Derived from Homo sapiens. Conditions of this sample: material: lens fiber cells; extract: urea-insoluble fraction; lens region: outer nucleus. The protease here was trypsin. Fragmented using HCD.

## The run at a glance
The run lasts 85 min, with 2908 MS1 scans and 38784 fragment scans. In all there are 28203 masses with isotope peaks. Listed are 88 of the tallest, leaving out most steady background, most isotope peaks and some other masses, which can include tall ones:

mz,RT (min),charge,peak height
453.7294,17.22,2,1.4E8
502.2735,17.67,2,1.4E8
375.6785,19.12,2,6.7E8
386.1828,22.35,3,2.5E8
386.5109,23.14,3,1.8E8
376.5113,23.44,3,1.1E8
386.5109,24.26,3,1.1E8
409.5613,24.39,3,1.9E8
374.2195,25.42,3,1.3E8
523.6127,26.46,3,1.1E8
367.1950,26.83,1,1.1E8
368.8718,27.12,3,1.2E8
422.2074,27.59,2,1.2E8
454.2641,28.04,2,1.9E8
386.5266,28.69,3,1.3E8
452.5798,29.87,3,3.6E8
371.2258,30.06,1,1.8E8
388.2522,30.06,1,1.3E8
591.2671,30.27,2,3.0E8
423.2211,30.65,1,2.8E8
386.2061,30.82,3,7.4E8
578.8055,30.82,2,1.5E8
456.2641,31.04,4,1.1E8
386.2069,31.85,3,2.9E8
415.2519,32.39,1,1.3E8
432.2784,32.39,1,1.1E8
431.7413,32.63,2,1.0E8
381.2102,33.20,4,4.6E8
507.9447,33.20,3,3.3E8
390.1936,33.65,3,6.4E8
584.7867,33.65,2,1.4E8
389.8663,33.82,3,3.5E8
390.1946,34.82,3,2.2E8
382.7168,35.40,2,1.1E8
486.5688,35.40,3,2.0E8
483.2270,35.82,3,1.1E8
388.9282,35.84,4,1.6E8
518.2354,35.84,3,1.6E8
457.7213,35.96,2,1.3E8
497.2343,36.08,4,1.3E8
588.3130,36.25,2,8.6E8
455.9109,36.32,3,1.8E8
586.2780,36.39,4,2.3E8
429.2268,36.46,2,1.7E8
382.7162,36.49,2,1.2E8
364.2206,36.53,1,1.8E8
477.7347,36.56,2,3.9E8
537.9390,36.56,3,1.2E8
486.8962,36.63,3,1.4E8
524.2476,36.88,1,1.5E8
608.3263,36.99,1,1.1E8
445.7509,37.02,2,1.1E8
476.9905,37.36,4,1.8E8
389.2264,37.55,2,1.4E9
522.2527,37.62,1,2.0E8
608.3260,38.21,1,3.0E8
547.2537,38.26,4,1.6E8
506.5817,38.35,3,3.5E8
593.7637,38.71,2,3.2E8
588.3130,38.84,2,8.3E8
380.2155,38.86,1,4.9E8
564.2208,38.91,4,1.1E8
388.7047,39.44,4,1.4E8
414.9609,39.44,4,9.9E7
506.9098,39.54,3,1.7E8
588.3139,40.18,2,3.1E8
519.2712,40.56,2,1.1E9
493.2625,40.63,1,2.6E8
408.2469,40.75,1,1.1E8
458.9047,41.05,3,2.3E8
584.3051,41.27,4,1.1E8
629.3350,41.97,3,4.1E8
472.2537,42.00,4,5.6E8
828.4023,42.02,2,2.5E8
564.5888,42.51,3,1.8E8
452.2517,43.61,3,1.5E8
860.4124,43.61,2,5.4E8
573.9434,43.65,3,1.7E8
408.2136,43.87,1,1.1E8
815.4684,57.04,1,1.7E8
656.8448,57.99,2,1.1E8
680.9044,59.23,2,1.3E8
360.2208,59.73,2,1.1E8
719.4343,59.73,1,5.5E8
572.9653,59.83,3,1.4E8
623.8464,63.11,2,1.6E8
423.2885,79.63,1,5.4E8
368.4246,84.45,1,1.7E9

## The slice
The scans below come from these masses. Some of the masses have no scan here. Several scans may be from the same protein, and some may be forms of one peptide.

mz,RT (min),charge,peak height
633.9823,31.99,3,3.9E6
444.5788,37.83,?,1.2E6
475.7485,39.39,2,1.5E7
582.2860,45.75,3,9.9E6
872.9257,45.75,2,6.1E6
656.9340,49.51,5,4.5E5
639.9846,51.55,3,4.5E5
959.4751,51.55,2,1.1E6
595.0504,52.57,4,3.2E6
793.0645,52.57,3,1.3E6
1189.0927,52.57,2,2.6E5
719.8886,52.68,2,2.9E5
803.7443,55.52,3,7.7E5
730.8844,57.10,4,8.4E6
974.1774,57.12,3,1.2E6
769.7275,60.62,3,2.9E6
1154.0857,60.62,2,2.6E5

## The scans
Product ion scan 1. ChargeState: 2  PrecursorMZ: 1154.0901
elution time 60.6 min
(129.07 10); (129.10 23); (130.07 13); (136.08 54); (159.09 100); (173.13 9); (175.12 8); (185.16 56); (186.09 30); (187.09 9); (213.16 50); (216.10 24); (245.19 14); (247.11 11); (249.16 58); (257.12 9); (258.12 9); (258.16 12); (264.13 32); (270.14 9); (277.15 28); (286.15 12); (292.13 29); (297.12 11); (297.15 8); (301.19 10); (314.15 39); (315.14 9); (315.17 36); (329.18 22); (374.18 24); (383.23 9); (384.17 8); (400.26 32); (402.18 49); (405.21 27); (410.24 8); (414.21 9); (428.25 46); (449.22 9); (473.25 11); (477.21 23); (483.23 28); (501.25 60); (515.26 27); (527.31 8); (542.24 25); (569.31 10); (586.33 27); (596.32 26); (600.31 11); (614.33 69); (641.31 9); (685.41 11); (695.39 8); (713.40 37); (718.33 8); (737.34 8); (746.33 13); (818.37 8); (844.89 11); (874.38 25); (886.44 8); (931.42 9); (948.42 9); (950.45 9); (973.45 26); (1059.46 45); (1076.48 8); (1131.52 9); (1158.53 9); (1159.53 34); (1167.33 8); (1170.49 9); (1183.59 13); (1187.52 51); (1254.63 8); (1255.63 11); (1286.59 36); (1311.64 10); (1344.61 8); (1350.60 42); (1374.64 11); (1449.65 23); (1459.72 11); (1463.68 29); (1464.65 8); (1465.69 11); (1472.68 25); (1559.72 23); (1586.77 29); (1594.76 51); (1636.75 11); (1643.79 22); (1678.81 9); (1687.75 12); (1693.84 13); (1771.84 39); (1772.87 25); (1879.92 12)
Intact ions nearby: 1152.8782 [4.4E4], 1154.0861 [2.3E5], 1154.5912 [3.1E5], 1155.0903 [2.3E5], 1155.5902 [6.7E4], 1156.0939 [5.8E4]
Best candidate: VLSGAWVGFEHAGFQGQQYIL - near certain
Peak labels:
- immonium W, 159.09
- b6, 614.33
- a2, 185.16
- immonium Y, 136.08
- y14, 1594.76
- b2, 213.16
- SGAW internal, 402.18
- b5, 428.25
- b17, 1771.84
- QGQ internal, 314.15
- b7, 713.40
- a5, 400.26
- b15, 1586.77
- a6, 586.33
- QYI internal, 405.21
- b6-H2O, 596.32
- SGA internal, 216.10
- GQQY internal, 477.21
- b16, 1643.79
- LSGA internal, 329.18
- y2, 245.19
- y15, 1693.84
- b11, 1183.59
- y16, 1879.92
- b12 isotope, 1255.63
- a7, 685.41
- b13, 1311.64
- b18++, 950.45
- GAWV internal, 414.21
- b7-H2O, 695.39
- b17++, 886.44
- b12, 1254.63
- b5-H2O, 410.24

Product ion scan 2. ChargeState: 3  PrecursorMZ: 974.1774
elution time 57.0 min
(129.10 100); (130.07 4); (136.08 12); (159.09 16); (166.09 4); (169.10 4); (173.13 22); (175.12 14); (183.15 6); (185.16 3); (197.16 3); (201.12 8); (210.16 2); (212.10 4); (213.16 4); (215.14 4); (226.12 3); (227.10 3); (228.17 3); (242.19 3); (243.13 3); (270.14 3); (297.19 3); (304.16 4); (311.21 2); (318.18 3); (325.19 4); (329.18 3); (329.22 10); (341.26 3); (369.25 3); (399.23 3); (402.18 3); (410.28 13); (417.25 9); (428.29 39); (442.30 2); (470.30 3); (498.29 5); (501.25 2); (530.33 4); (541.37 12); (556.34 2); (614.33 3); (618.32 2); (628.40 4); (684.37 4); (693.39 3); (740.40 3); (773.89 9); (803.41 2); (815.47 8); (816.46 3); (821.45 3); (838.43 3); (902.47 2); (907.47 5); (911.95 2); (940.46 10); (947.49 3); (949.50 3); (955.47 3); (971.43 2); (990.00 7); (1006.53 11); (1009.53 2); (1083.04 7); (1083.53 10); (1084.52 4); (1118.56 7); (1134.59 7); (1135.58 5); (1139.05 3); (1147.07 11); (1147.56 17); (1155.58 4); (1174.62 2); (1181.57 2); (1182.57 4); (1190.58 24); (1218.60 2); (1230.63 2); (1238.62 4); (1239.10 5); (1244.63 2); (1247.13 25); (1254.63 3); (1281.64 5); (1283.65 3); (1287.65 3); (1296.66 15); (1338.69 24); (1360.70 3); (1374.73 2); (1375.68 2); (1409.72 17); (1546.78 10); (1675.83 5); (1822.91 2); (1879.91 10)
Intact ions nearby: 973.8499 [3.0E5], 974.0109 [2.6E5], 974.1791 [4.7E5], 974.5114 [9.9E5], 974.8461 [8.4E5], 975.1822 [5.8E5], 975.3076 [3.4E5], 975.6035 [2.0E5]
Best candidate: SLKVLSGAWVGFEHAGFQGQQYILER - near certain
Peak labels:
- b4, 428.29
- y22++, 1247.13
- y11, 1338.69
- y21++, 1190.58
- a2, 173.13
- y12, 1409.72
- y20++ isotope, 1147.56
- immonium W, 159.09
- y23++, 1296.66
- y1, 175.12
- b4-H2O, 410.28
- immonium Y, 136.08
- b5, 541.37
- y20++, 1147.07
- y8, 1006.53
- y16, 1879.91
- y18++ isotope, 1083.53
- y13, 1546.78
- b3, 329.22
- y16++, 940.46
- y3, 417.25
- y13++, 773.89
- b2, 201.12
- y17++, 990.00
- y18++, 1083.04
- y9, 1134.59
- y19++, 1118.56
- y14, 1675.83
- y24+++, 907.47
- y22-NH3++, 1238.62
- LE-CO internal, 215.14
- VL internal, 213.16
- y2, 304.16
- y4, 530.33
- b6, 628.40
- y6, 821.45
- SGAW internal, 402.18
- y7, 949.50
- y23-H2O++, 1287.65
- VL-CO internal, 185.16
- LE internal, 243.13
- y24++, 1360.70
- LK internal, 242.19
- LKV internal, 341.26
- LSGA internal, 329.18
- y5, 693.39
- KV internal, 228.17
- y15, 1822.91
- y15++, 911.95
- b3-H2O, 311.21
- b13, 1374.73
- y21-H2O++, 1181.57

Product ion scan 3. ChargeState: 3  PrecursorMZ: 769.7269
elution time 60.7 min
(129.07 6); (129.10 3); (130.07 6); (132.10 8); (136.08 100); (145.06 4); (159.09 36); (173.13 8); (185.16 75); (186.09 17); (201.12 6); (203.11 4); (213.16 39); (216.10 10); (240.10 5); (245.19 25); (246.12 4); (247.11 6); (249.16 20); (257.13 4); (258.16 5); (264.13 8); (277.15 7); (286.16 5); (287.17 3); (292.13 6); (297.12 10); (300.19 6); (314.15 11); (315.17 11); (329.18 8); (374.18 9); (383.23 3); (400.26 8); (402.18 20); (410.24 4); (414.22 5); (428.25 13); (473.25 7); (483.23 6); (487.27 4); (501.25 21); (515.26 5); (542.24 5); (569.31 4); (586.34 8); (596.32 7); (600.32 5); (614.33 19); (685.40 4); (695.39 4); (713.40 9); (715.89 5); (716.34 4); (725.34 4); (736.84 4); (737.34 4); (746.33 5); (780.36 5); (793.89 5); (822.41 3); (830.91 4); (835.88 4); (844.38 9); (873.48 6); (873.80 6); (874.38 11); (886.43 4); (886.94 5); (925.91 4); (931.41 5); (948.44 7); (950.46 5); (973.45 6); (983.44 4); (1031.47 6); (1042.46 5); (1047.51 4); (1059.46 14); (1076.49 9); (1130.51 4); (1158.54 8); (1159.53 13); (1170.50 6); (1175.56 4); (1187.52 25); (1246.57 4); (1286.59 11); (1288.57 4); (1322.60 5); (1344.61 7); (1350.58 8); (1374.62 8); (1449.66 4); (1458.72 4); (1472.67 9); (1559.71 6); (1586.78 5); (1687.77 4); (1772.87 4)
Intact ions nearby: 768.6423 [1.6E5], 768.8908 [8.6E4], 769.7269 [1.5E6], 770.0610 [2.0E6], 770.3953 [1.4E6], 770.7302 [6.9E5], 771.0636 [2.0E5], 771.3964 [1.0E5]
Same neutral mass as scan 1, in a different charge state and at about the same time. Shared peaks include that scan's b2, b5, b6, b7, b15, b17++, b18++ and y2.
Best candidate: VLSGAWVGFEHAGFQGQQYIL - near certain
Peak labels:
- immonium Y, 136.08
- a2, 185.16
- b2, 213.16
- immonium W, 159.09
- y2, 245.19
- SGAW internal, 402.18
- b6, 614.33
- b5, 428.25
- QGQ internal, 314.15
- SGA internal, 216.10
- b7, 713.40
- a5, 400.26
- y1, 132.10
- a6, 586.34
- LSGA internal, 329.18
- b6-H2O, 596.32
- b3, 300.19
- b15, 1586.78
- GAWV internal, 414.22
- b18++, 950.46
- b17++ isotope, 886.94
- b15++, 793.89
- b5-H2O, 410.24
- b7-H2O, 695.39
- a7, 685.40
- b17++, 886.43
- b14, 1458.72
- b16++, 822.41

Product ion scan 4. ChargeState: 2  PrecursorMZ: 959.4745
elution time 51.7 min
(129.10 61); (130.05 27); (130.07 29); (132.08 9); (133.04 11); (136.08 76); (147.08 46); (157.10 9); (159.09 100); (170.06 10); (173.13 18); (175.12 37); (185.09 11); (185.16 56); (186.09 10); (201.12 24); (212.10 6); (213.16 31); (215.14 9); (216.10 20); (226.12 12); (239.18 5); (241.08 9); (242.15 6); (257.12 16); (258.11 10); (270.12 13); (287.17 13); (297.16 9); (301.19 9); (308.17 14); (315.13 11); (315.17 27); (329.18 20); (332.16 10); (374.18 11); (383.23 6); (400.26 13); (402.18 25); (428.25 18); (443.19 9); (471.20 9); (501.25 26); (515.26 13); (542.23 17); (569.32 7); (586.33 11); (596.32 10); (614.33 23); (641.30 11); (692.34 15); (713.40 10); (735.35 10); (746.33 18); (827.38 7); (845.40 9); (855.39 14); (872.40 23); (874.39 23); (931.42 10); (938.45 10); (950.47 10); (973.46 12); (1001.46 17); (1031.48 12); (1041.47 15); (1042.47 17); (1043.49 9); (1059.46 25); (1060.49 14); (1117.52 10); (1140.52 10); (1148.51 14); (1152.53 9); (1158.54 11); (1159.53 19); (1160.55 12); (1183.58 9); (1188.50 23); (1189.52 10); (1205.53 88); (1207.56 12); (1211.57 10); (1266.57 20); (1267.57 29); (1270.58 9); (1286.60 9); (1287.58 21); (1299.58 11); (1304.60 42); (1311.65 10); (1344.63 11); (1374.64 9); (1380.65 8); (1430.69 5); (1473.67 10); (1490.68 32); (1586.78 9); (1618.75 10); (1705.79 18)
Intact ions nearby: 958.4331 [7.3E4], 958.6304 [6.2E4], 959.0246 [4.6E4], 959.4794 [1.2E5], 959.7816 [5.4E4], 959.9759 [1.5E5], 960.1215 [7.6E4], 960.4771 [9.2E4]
Relative to scan 3, the neutral mass is about 389.22 Da lighter. Shared peaks include that scan's b2, b5, b6, b7 and b15.
Best candidate: VLSGAWVGFEHAGFQGQQ - near certain
Peak labels:
- immonium W, 159.09
- y11, 1205.53
- VG-CO internal, 129.10
- a2, 185.16
- y1, 147.08
- y12, 1304.60
- y13, 1490.68
- b2, 213.16
- y1-NH3, 130.05
- SGAW internal, 402.18
- LS internal, 201.12
- y11-NH3, 1188.50
- y8, 872.40
- b6, 614.33
- y12-NH3, 1287.58
- SGA internal, 216.10
- LSGA internal, 329.18
- b5, 428.25
- LS-CO internal, 173.13
- y16, 1705.79
- y9, 1001.46
- y2-H2O, 257.12
- y10, 1148.51
- a5, 400.26
- y3-NH3, 315.13
- a6, 586.33
- y2-NH3, 258.11
- QG internal, 186.09
- y3, 332.16
- y13-NH3, 1473.67
- b6-H2O, 596.32
- parent-H2O++, 950.47
- y7, 735.35
- y15, 1618.75
- b7, 713.40
- b13, 1311.65
- VG internal, 157.10
- b11, 1183.58
- GFEH internal, 471.20
- y12-H2O, 1286.60
- y4-NH3, 443.19
- b15, 1586.78

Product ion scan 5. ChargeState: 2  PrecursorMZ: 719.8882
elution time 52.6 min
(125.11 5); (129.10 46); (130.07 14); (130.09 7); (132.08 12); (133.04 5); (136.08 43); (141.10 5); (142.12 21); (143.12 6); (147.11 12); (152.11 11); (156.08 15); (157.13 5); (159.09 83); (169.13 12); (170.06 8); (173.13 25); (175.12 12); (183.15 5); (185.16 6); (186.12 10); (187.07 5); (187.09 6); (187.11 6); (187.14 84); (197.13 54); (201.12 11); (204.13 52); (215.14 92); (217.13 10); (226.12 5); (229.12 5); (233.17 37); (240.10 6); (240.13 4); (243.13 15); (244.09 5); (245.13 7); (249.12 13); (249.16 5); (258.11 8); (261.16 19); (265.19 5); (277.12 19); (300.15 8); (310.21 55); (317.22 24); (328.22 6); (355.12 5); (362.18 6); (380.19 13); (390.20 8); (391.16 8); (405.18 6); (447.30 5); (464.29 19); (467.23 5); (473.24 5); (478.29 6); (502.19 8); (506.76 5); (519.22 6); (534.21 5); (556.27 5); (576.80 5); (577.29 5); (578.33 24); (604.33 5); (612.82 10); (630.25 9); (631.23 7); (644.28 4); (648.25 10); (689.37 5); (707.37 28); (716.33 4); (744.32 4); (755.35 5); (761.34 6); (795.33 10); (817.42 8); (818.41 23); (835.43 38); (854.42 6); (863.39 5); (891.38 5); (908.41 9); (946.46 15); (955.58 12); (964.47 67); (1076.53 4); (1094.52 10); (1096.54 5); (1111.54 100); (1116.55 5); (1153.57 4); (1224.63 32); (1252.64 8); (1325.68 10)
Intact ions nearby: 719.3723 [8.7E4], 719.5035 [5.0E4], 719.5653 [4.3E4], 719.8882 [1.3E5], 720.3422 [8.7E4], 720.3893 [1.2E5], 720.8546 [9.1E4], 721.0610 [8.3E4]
Best candidate: LTIFEQENFLGK - near certain
Peak labels:
- y9, 1111.54
- b2, 215.14
- a2, 187.14
- y8, 964.47
- b3-H2O, 310.21
- b2-H2O, 197.13
- y2, 204.13
- y1-H2O, 129.10
- y7, 835.43
- IF-CO internal, 233.17
- y10, 1224.63
- y6, 707.37
- y5, 578.33
- y3, 317.22
- y7-NH3, 818.41
- FE internal, 277.12
- IF internal, 261.16
- y4, 464.29
- y8-H2O, 946.46
- FE-CO internal, 249.12
- y1, 147.11
- y2-H2O, 186.12
- y9-NH3, 1094.52
- y10++, 612.82
- y11, 1325.68
- y7-H2O, 817.42
- EQ internal, 258.11
- IFE internal, 390.20
- ENF internal, 391.16
- y1-NH3, 130.09
- b3, 328.22
- EQ-H2O internal, 240.10
- FEQ internal, 405.18
- y2-NH3, 187.11
- QENF internal, 519.22
- b5, 604.33
- y9++, 556.27
- EN internal, 244.09
- y6-H2O, 689.37

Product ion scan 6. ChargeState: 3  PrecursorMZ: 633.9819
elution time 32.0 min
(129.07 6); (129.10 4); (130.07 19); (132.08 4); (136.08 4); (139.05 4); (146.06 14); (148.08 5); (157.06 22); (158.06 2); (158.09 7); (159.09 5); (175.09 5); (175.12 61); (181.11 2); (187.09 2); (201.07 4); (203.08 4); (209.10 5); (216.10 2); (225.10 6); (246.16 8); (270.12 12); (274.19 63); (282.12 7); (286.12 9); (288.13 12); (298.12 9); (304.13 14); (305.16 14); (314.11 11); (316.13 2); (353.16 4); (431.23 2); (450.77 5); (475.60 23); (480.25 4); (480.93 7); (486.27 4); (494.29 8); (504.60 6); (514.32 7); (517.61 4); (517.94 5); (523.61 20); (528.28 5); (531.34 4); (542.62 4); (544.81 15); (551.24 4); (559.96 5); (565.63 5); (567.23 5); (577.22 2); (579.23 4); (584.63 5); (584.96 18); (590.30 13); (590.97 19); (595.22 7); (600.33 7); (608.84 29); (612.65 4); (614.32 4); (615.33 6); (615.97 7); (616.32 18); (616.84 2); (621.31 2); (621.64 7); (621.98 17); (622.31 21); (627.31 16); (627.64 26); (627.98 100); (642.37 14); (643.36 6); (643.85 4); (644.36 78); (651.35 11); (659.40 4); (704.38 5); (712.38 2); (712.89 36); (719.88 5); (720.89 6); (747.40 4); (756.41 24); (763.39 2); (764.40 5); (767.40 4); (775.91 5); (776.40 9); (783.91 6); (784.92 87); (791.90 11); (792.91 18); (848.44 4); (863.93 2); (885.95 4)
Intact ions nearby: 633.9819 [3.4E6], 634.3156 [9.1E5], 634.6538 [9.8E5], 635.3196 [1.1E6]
Best candidate: EWGSHAPTFQ(deam)VQSIRR - likely; alternatively EWGSHAPTFQVQ(deam)SIRR - long shot
The fragments leave the site open.
Peak labels (top candidate):
- parent-H2O+++, 627.98
- y1, 175.12
- y15+++, 590.97
- y14++, 792.91
- y5-NH3, 642.37
- a2, 288.13
- b2-H2O, 298.12
- y1-NH3, 158.09
- y4-NH3, 514.32
- GSH internal, 282.12
- y14-H2O++, 783.91
- y12++, 720.89
- y11-H2O++, 643.36
- y13++, 764.40
- immonium W, 159.09
- GSHA internal, 353.16
- y11-NH3++, 643.85
- y15++, 885.95
- y4, 531.34
- y5, 659.40
- b5-H2O, 579.23
- y10++, 616.84
- y12-NH3++, 712.38
- b2, 316.13

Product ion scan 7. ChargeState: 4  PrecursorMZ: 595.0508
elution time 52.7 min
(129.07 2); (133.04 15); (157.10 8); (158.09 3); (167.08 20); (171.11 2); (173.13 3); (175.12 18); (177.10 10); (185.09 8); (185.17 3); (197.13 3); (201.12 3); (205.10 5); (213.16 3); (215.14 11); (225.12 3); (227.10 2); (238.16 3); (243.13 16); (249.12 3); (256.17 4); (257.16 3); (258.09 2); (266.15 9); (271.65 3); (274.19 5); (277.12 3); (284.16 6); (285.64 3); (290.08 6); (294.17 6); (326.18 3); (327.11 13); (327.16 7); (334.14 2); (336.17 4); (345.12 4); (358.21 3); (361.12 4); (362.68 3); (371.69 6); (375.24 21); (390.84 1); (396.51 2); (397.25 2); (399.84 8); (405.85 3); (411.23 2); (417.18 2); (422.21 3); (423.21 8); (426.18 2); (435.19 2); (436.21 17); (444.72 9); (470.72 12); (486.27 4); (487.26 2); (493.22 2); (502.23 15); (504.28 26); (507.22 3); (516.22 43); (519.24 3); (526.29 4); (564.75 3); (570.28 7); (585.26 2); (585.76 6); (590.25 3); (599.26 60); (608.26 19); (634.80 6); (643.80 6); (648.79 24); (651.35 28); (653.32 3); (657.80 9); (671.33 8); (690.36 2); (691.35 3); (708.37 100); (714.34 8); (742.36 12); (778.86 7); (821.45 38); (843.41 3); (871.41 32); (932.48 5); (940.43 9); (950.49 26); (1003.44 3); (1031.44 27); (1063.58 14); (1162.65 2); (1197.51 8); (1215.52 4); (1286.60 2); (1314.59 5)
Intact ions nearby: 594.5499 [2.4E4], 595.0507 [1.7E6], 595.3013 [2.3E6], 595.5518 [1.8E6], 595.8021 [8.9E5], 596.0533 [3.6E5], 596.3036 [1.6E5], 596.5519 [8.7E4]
Best candidate: RHEFTAEC(cam)PSVLELGFETVR - near certain
Peak labels:
- y6, 708.37
- b10-H2O++, 599.26
- b8++, 516.22
- y7, 821.45
- b7, 871.41
- y5, 651.35
- b8, 1031.44
- y4, 504.28
- y8, 950.49
- b11-H2O++, 648.79
- y3, 375.24
- PS-H2O internal, 167.08
- b10++, 608.26
- y1, 175.12
- b7++, 436.21
- LE internal, 243.13
- immonium C(cam), 133.04
- y9, 1063.58
- C(cam)PS-H2O internal, 327.11
- b6, 742.36
- LE-CO internal, 215.14
- GF-CO internal, 177.10
- b11++, 657.80
- PSV-H2O internal, 266.15
- PS internal, 185.09
- PS-CO internal, 157.10
- b3, 423.21
- b10-H2O, 1197.51
- b5, 671.33
- b12++, 714.34
- b13++, 778.86
- b4, 570.28
- b5-H2O++, 327.16
- PSV internal, 284.16
- EC(cam) internal, 290.08
- b2, 294.17
- b6++, 371.69
- y2, 274.19
- GF internal, 205.10
- b11, 1314.59
- y8-H2O, 932.48
- y4-H2O, 486.27
- b5++, 336.17
- C(cam)PS internal, 345.12
- AEC(cam) internal, 361.12
- PSVLE internal, 526.29
- b10, 1215.52
- y2-NH3, 257.16
- y5++, 326.18
- b6-H2O++, 362.68
- a8, 1003.44
- b9++, 564.75
- TV-CO internal, 173.13
- a7, 843.41
- FT internal, 249.12
- b8-H2O++, 507.22
- VL-CO internal, 185.17
- EF internal, 277.12
- VL internal, 213.16
- b10+++, 405.85
- TV internal, 201.12
- y3-NH3, 358.21
- b5-H2O, 653.32
- b4++, 285.64
- y1-NH3, 158.09
- LE-H2O internal, 225.12
- y6-NH3, 691.35
- PSVL internal, 397.25
- y7++, 411.23
- y10, 1162.65
- y6-H2O, 690.36
- GFE internal, 334.14
- a11, 1286.60
- LG internal, 171.11
- C(cam)P internal, 258.09
- GFET internal, 435.19

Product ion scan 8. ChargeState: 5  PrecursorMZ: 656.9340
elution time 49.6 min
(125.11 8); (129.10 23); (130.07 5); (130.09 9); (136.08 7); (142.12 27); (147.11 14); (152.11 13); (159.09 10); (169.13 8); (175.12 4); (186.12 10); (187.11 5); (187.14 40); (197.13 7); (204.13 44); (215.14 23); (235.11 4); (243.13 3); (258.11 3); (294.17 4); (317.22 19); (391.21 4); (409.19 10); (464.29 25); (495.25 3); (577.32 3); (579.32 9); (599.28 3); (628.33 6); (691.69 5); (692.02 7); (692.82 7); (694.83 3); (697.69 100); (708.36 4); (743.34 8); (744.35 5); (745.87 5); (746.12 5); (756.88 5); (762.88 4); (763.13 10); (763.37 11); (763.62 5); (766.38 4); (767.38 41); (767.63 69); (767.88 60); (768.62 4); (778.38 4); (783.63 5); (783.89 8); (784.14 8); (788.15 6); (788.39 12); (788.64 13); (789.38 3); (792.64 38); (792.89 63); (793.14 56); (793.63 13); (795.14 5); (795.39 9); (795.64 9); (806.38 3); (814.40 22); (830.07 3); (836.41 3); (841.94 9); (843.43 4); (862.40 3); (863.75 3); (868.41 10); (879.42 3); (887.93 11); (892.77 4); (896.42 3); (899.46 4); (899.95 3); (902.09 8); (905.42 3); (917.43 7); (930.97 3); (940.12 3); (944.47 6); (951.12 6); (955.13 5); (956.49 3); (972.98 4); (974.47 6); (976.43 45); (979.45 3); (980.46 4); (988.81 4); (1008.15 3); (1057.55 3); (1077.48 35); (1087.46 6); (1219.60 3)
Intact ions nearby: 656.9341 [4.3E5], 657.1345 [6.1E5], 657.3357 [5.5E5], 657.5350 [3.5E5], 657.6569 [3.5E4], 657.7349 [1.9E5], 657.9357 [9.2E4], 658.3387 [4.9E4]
Best candidate: LTSFRPAAC(cam)ANHRDSRLTIFEQEN(deam)FLGK as its M+1 isotope - likely; alternatively LTSFRPAAC(cam)AN(deam)HRDSRLTIFEQEN(deam)FLGK - long shot
The extra dalton could be deamidation or an isotope peak.
Peak labels (top candidate):
- y17+++, 697.69
- y2, 204.13
- a2, 187.14
- y4, 464.29
- y1-H2O, 129.10
- b2, 215.14
- y3, 317.22
- y1, 147.11
- y2-H2O, 186.12
- HRD internal, 409.19
- y14++, 841.94
- y1-NH3, 130.09
- y5, 579.32
- b2-H2O, 197.13
- y24+++, 944.47
- y2-NH3, 187.11
- b5-H2O++, 294.17
- y6, 708.36
- y15++, 899.46
- SFR internal, 391.21
- y7, 836.41

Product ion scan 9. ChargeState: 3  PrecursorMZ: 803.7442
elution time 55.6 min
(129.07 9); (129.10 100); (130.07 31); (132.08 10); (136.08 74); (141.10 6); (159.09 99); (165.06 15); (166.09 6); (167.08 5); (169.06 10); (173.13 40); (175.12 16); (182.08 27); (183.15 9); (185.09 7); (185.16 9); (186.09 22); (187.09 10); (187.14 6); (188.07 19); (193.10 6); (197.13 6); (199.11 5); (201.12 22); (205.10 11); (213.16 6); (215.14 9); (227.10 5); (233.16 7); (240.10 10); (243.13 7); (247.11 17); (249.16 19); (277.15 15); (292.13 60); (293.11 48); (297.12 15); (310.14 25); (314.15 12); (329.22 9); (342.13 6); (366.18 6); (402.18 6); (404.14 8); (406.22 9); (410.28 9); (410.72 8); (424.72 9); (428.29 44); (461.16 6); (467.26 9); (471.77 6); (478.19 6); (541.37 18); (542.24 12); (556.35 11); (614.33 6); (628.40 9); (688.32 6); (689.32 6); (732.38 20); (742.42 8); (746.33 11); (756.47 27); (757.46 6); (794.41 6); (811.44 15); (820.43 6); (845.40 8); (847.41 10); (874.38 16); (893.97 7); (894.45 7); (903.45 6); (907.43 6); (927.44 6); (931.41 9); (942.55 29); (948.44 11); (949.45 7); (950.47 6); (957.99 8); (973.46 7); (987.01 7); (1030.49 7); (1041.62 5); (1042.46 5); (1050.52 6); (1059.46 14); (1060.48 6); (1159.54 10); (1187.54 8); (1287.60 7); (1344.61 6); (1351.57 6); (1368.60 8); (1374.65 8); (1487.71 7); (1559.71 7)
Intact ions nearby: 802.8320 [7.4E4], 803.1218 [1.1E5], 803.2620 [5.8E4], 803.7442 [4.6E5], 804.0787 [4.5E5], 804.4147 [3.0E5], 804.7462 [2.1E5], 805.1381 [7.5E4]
Relative to scan 2, this peptide measures about 511.30 Da lighter. The peaks in common include scan 2's b2, b3, b4, b5 and b6. Moved by the same mass: scan 2's y16 to 1368.60 (y12 here).
Best candidate: SLKVLSGAWVGFEHAGFQGQQY - near certain
Peak labels:
- immonium W, 159.09
- immonium Y, 136.08
- y2-H2O, 292.13
- y2-NH3, 293.11
- b4, 428.29
- a2, 173.13
- b9, 942.55
- b8, 756.47
- y1, 182.08
- y2, 310.14
- b2, 201.12
- b5, 541.37
- b16-H2O++, 811.44
- QGQ internal, 314.15
- b3, 329.22
- b6, 628.40
- b4-H2O, 410.28
- y12, 1368.60
- b18++, 957.99
- b17++, 893.97
- b9++, 471.77
- SGAW internal, 402.18
- b16++, 820.43
- b20++, 1050.52
- y12-NH3, 1351.57
- y4-NH3, 478.19
- b10, 1041.62

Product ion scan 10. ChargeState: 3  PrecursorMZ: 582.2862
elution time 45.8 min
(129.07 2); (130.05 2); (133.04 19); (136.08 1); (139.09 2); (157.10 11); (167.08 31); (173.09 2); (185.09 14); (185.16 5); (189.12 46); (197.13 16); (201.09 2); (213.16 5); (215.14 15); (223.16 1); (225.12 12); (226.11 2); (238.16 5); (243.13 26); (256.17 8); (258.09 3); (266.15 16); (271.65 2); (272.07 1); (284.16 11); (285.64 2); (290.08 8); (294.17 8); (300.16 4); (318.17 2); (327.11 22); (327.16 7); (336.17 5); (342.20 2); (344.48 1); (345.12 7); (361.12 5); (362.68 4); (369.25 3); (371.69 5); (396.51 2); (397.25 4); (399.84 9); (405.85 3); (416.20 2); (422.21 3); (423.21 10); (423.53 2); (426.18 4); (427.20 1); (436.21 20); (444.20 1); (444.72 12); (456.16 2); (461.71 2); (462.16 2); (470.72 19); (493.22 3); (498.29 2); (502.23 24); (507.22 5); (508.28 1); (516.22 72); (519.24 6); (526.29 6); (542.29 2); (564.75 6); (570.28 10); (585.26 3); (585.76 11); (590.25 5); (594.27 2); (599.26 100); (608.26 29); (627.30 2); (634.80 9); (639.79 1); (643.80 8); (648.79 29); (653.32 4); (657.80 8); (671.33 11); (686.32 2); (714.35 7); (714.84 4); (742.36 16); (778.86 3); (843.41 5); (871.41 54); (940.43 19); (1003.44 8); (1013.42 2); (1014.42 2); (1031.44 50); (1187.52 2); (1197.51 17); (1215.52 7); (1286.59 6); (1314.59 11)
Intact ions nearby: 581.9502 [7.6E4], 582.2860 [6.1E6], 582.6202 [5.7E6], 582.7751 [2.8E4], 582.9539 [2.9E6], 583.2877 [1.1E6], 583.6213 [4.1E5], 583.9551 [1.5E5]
Against scan 7, this peptide measures about 632.34 Da lighter. Recurring here: that scan's b8, b8++, b9++, b10, b10++, b11, b11++ and b13++.
Best candidate: RHEFTAEC(cam)PSVLELG - near certain
Peak labels:
- b10-H2O++, 599.26
- b8++, 516.22
- b7, 871.41
- b8, 1031.44
- y2, 189.12
- PS-H2O internal, 167.08
- b10++, 608.26
- b11-H2O++, 648.79
- LE internal, 243.13
- C(cam)PS-H2O internal, 327.11
- b7++, 436.21
- immonium C(cam), 133.04
- b10-H2O, 1197.51
- b6, 742.36
- PSV-H2O internal, 266.15
- LE-CO internal, 215.14
- PS internal, 185.09
- LE-H2O internal, 225.12
- PSV internal, 284.16
- b5, 671.33
- b11, 1314.59
- PS-CO internal, 157.10
- b4, 570.28
- b3, 423.21
- b2, 294.17
- b11++, 657.80
- EC(cam) internal, 290.08
- a8, 1003.44
- b5-H2O++, 327.16
- b10, 1215.52
- C(cam)PS internal, 345.12
- a11, 1286.59
- PSVLE internal, 526.29
- b9++, 564.75
- b6++, 371.69
- a7, 843.41
- VL-CO internal, 185.16
- b8-H2O++, 507.22
- VL internal, 213.16
- AEC(cam) internal, 361.12
- b5++, 336.17
- b6-H2O++, 362.68
- PSVL internal, 397.25
- y3-H2O, 300.16
- b5-H2O, 653.32
- C(cam)P internal, 258.09
- b13++, 778.86
- VLE internal, 342.20
- b8-NH3, 1014.42
- b4++, 285.64
- y3, 318.17
- b8-H2O, 1013.42
- TAEC(cam) internal, 462.16
- TA internal, 173.09
- a10, 1187.52
- a4, 542.29
- AE internal, 201.09
- EC(cam)-H2O internal, 272.07
- b7-H2O++, 427.20

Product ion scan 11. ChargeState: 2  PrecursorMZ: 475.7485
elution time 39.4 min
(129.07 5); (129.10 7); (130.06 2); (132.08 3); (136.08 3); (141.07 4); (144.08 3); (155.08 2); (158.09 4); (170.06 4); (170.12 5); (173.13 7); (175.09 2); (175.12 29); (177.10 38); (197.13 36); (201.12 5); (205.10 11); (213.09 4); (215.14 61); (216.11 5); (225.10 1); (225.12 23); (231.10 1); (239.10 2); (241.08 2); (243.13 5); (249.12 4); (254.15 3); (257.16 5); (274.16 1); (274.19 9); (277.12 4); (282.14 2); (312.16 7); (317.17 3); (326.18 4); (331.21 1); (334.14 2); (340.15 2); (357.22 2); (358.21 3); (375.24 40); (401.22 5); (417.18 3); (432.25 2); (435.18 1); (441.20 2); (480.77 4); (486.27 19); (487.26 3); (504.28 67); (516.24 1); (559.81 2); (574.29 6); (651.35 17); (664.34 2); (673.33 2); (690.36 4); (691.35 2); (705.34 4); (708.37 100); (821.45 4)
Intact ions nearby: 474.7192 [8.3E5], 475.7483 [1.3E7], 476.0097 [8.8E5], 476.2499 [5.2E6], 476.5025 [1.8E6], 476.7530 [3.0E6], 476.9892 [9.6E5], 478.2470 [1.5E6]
Compared with scan 7, this peptide measures about 1426.69 Da lighter. Recurring here: scan 7's y1, y2, y3, y4, y5, y5++, y6 and y7.
Best candidate: ELGFETVR - near certain
Peak labels:
- y6, 708.37
- y4, 504.28
- a2, 215.14
- y3, 375.24
- GF-CO internal, 177.10
- y1, 175.12
- b2-H2O, 225.12
- y4-H2O, 486.27
- y5, 651.35
- GF internal, 205.10
- y2, 274.19
- TV-CO internal, 173.13
- y2-NH3, 257.16
- b2, 243.13
- TV internal, 201.12
- ET-H2O internal, 213.09
- y1-NH3, 158.09
- y5++, 326.18
- y6-H2O, 690.36
- FE internal, 277.12
- y7, 821.45
- FE-CO internal, 249.12
- y5-H2O++, 317.17
- y3-NH3, 358.21
- GFE internal, 334.14
- b3-H2O, 282.14
- y6-NH3, 691.35
- y3-H2O, 357.22
- ET internal, 231.10

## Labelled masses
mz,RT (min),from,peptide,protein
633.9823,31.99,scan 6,EWGSHAPTFQ(deam)VQSIRR (site uncertain),CRYBA4
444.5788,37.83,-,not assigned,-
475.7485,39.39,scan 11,ELGFETVR,CRYBA4
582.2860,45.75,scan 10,RHEFTAEC(cam)PSVLELG,CRYBA4
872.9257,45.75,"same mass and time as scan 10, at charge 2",RHEFTAEC(cam)PSVLELG,CRYBA4
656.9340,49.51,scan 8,LTSFRPAAC(cam)ANHRDSRLTIFEQEN(deam)FLGK as its M+1 isotope (uncertain),CRYBA4
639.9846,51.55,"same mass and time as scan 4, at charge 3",VLSGAWVGFEHAGFQGQQ,CRYBA4
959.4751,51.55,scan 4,VLSGAWVGFEHAGFQGQQ,CRYBA4
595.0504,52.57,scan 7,RHEFTAEC(cam)PSVLELGFETVR,CRYBA4
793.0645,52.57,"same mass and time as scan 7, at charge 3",RHEFTAEC(cam)PSVLELGFETVR,CRYBA4
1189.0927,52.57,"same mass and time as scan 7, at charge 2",RHEFTAEC(cam)PSVLELGFETVR,CRYBA4
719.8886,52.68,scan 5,LTIFEQENFLGK,CRYBA4
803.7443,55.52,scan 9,SLKVLSGAWVGFEHAGFQGQQY,CRYBA4
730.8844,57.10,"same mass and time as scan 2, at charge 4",SLKVLSGAWVGFEHAGFQGQQYILER,CRYBA4
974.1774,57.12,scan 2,SLKVLSGAWVGFEHAGFQGQQYILER,CRYBA4
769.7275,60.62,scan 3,VLSGAWVGFEHAGFQGQQYIL,CRYBA4
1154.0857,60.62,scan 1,VLSGAWVGFEHAGFQGQQYIL,CRYBA4

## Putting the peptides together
- Scans 1, 2, 3, 4, 5, 6, 7, 8, 9, 10 and 11: 10 peptides of Beta-crystallin A4 (CRYBA4, P53673). These scans cover residues 26-71, 91-118 and 178-193 of its 196 residues.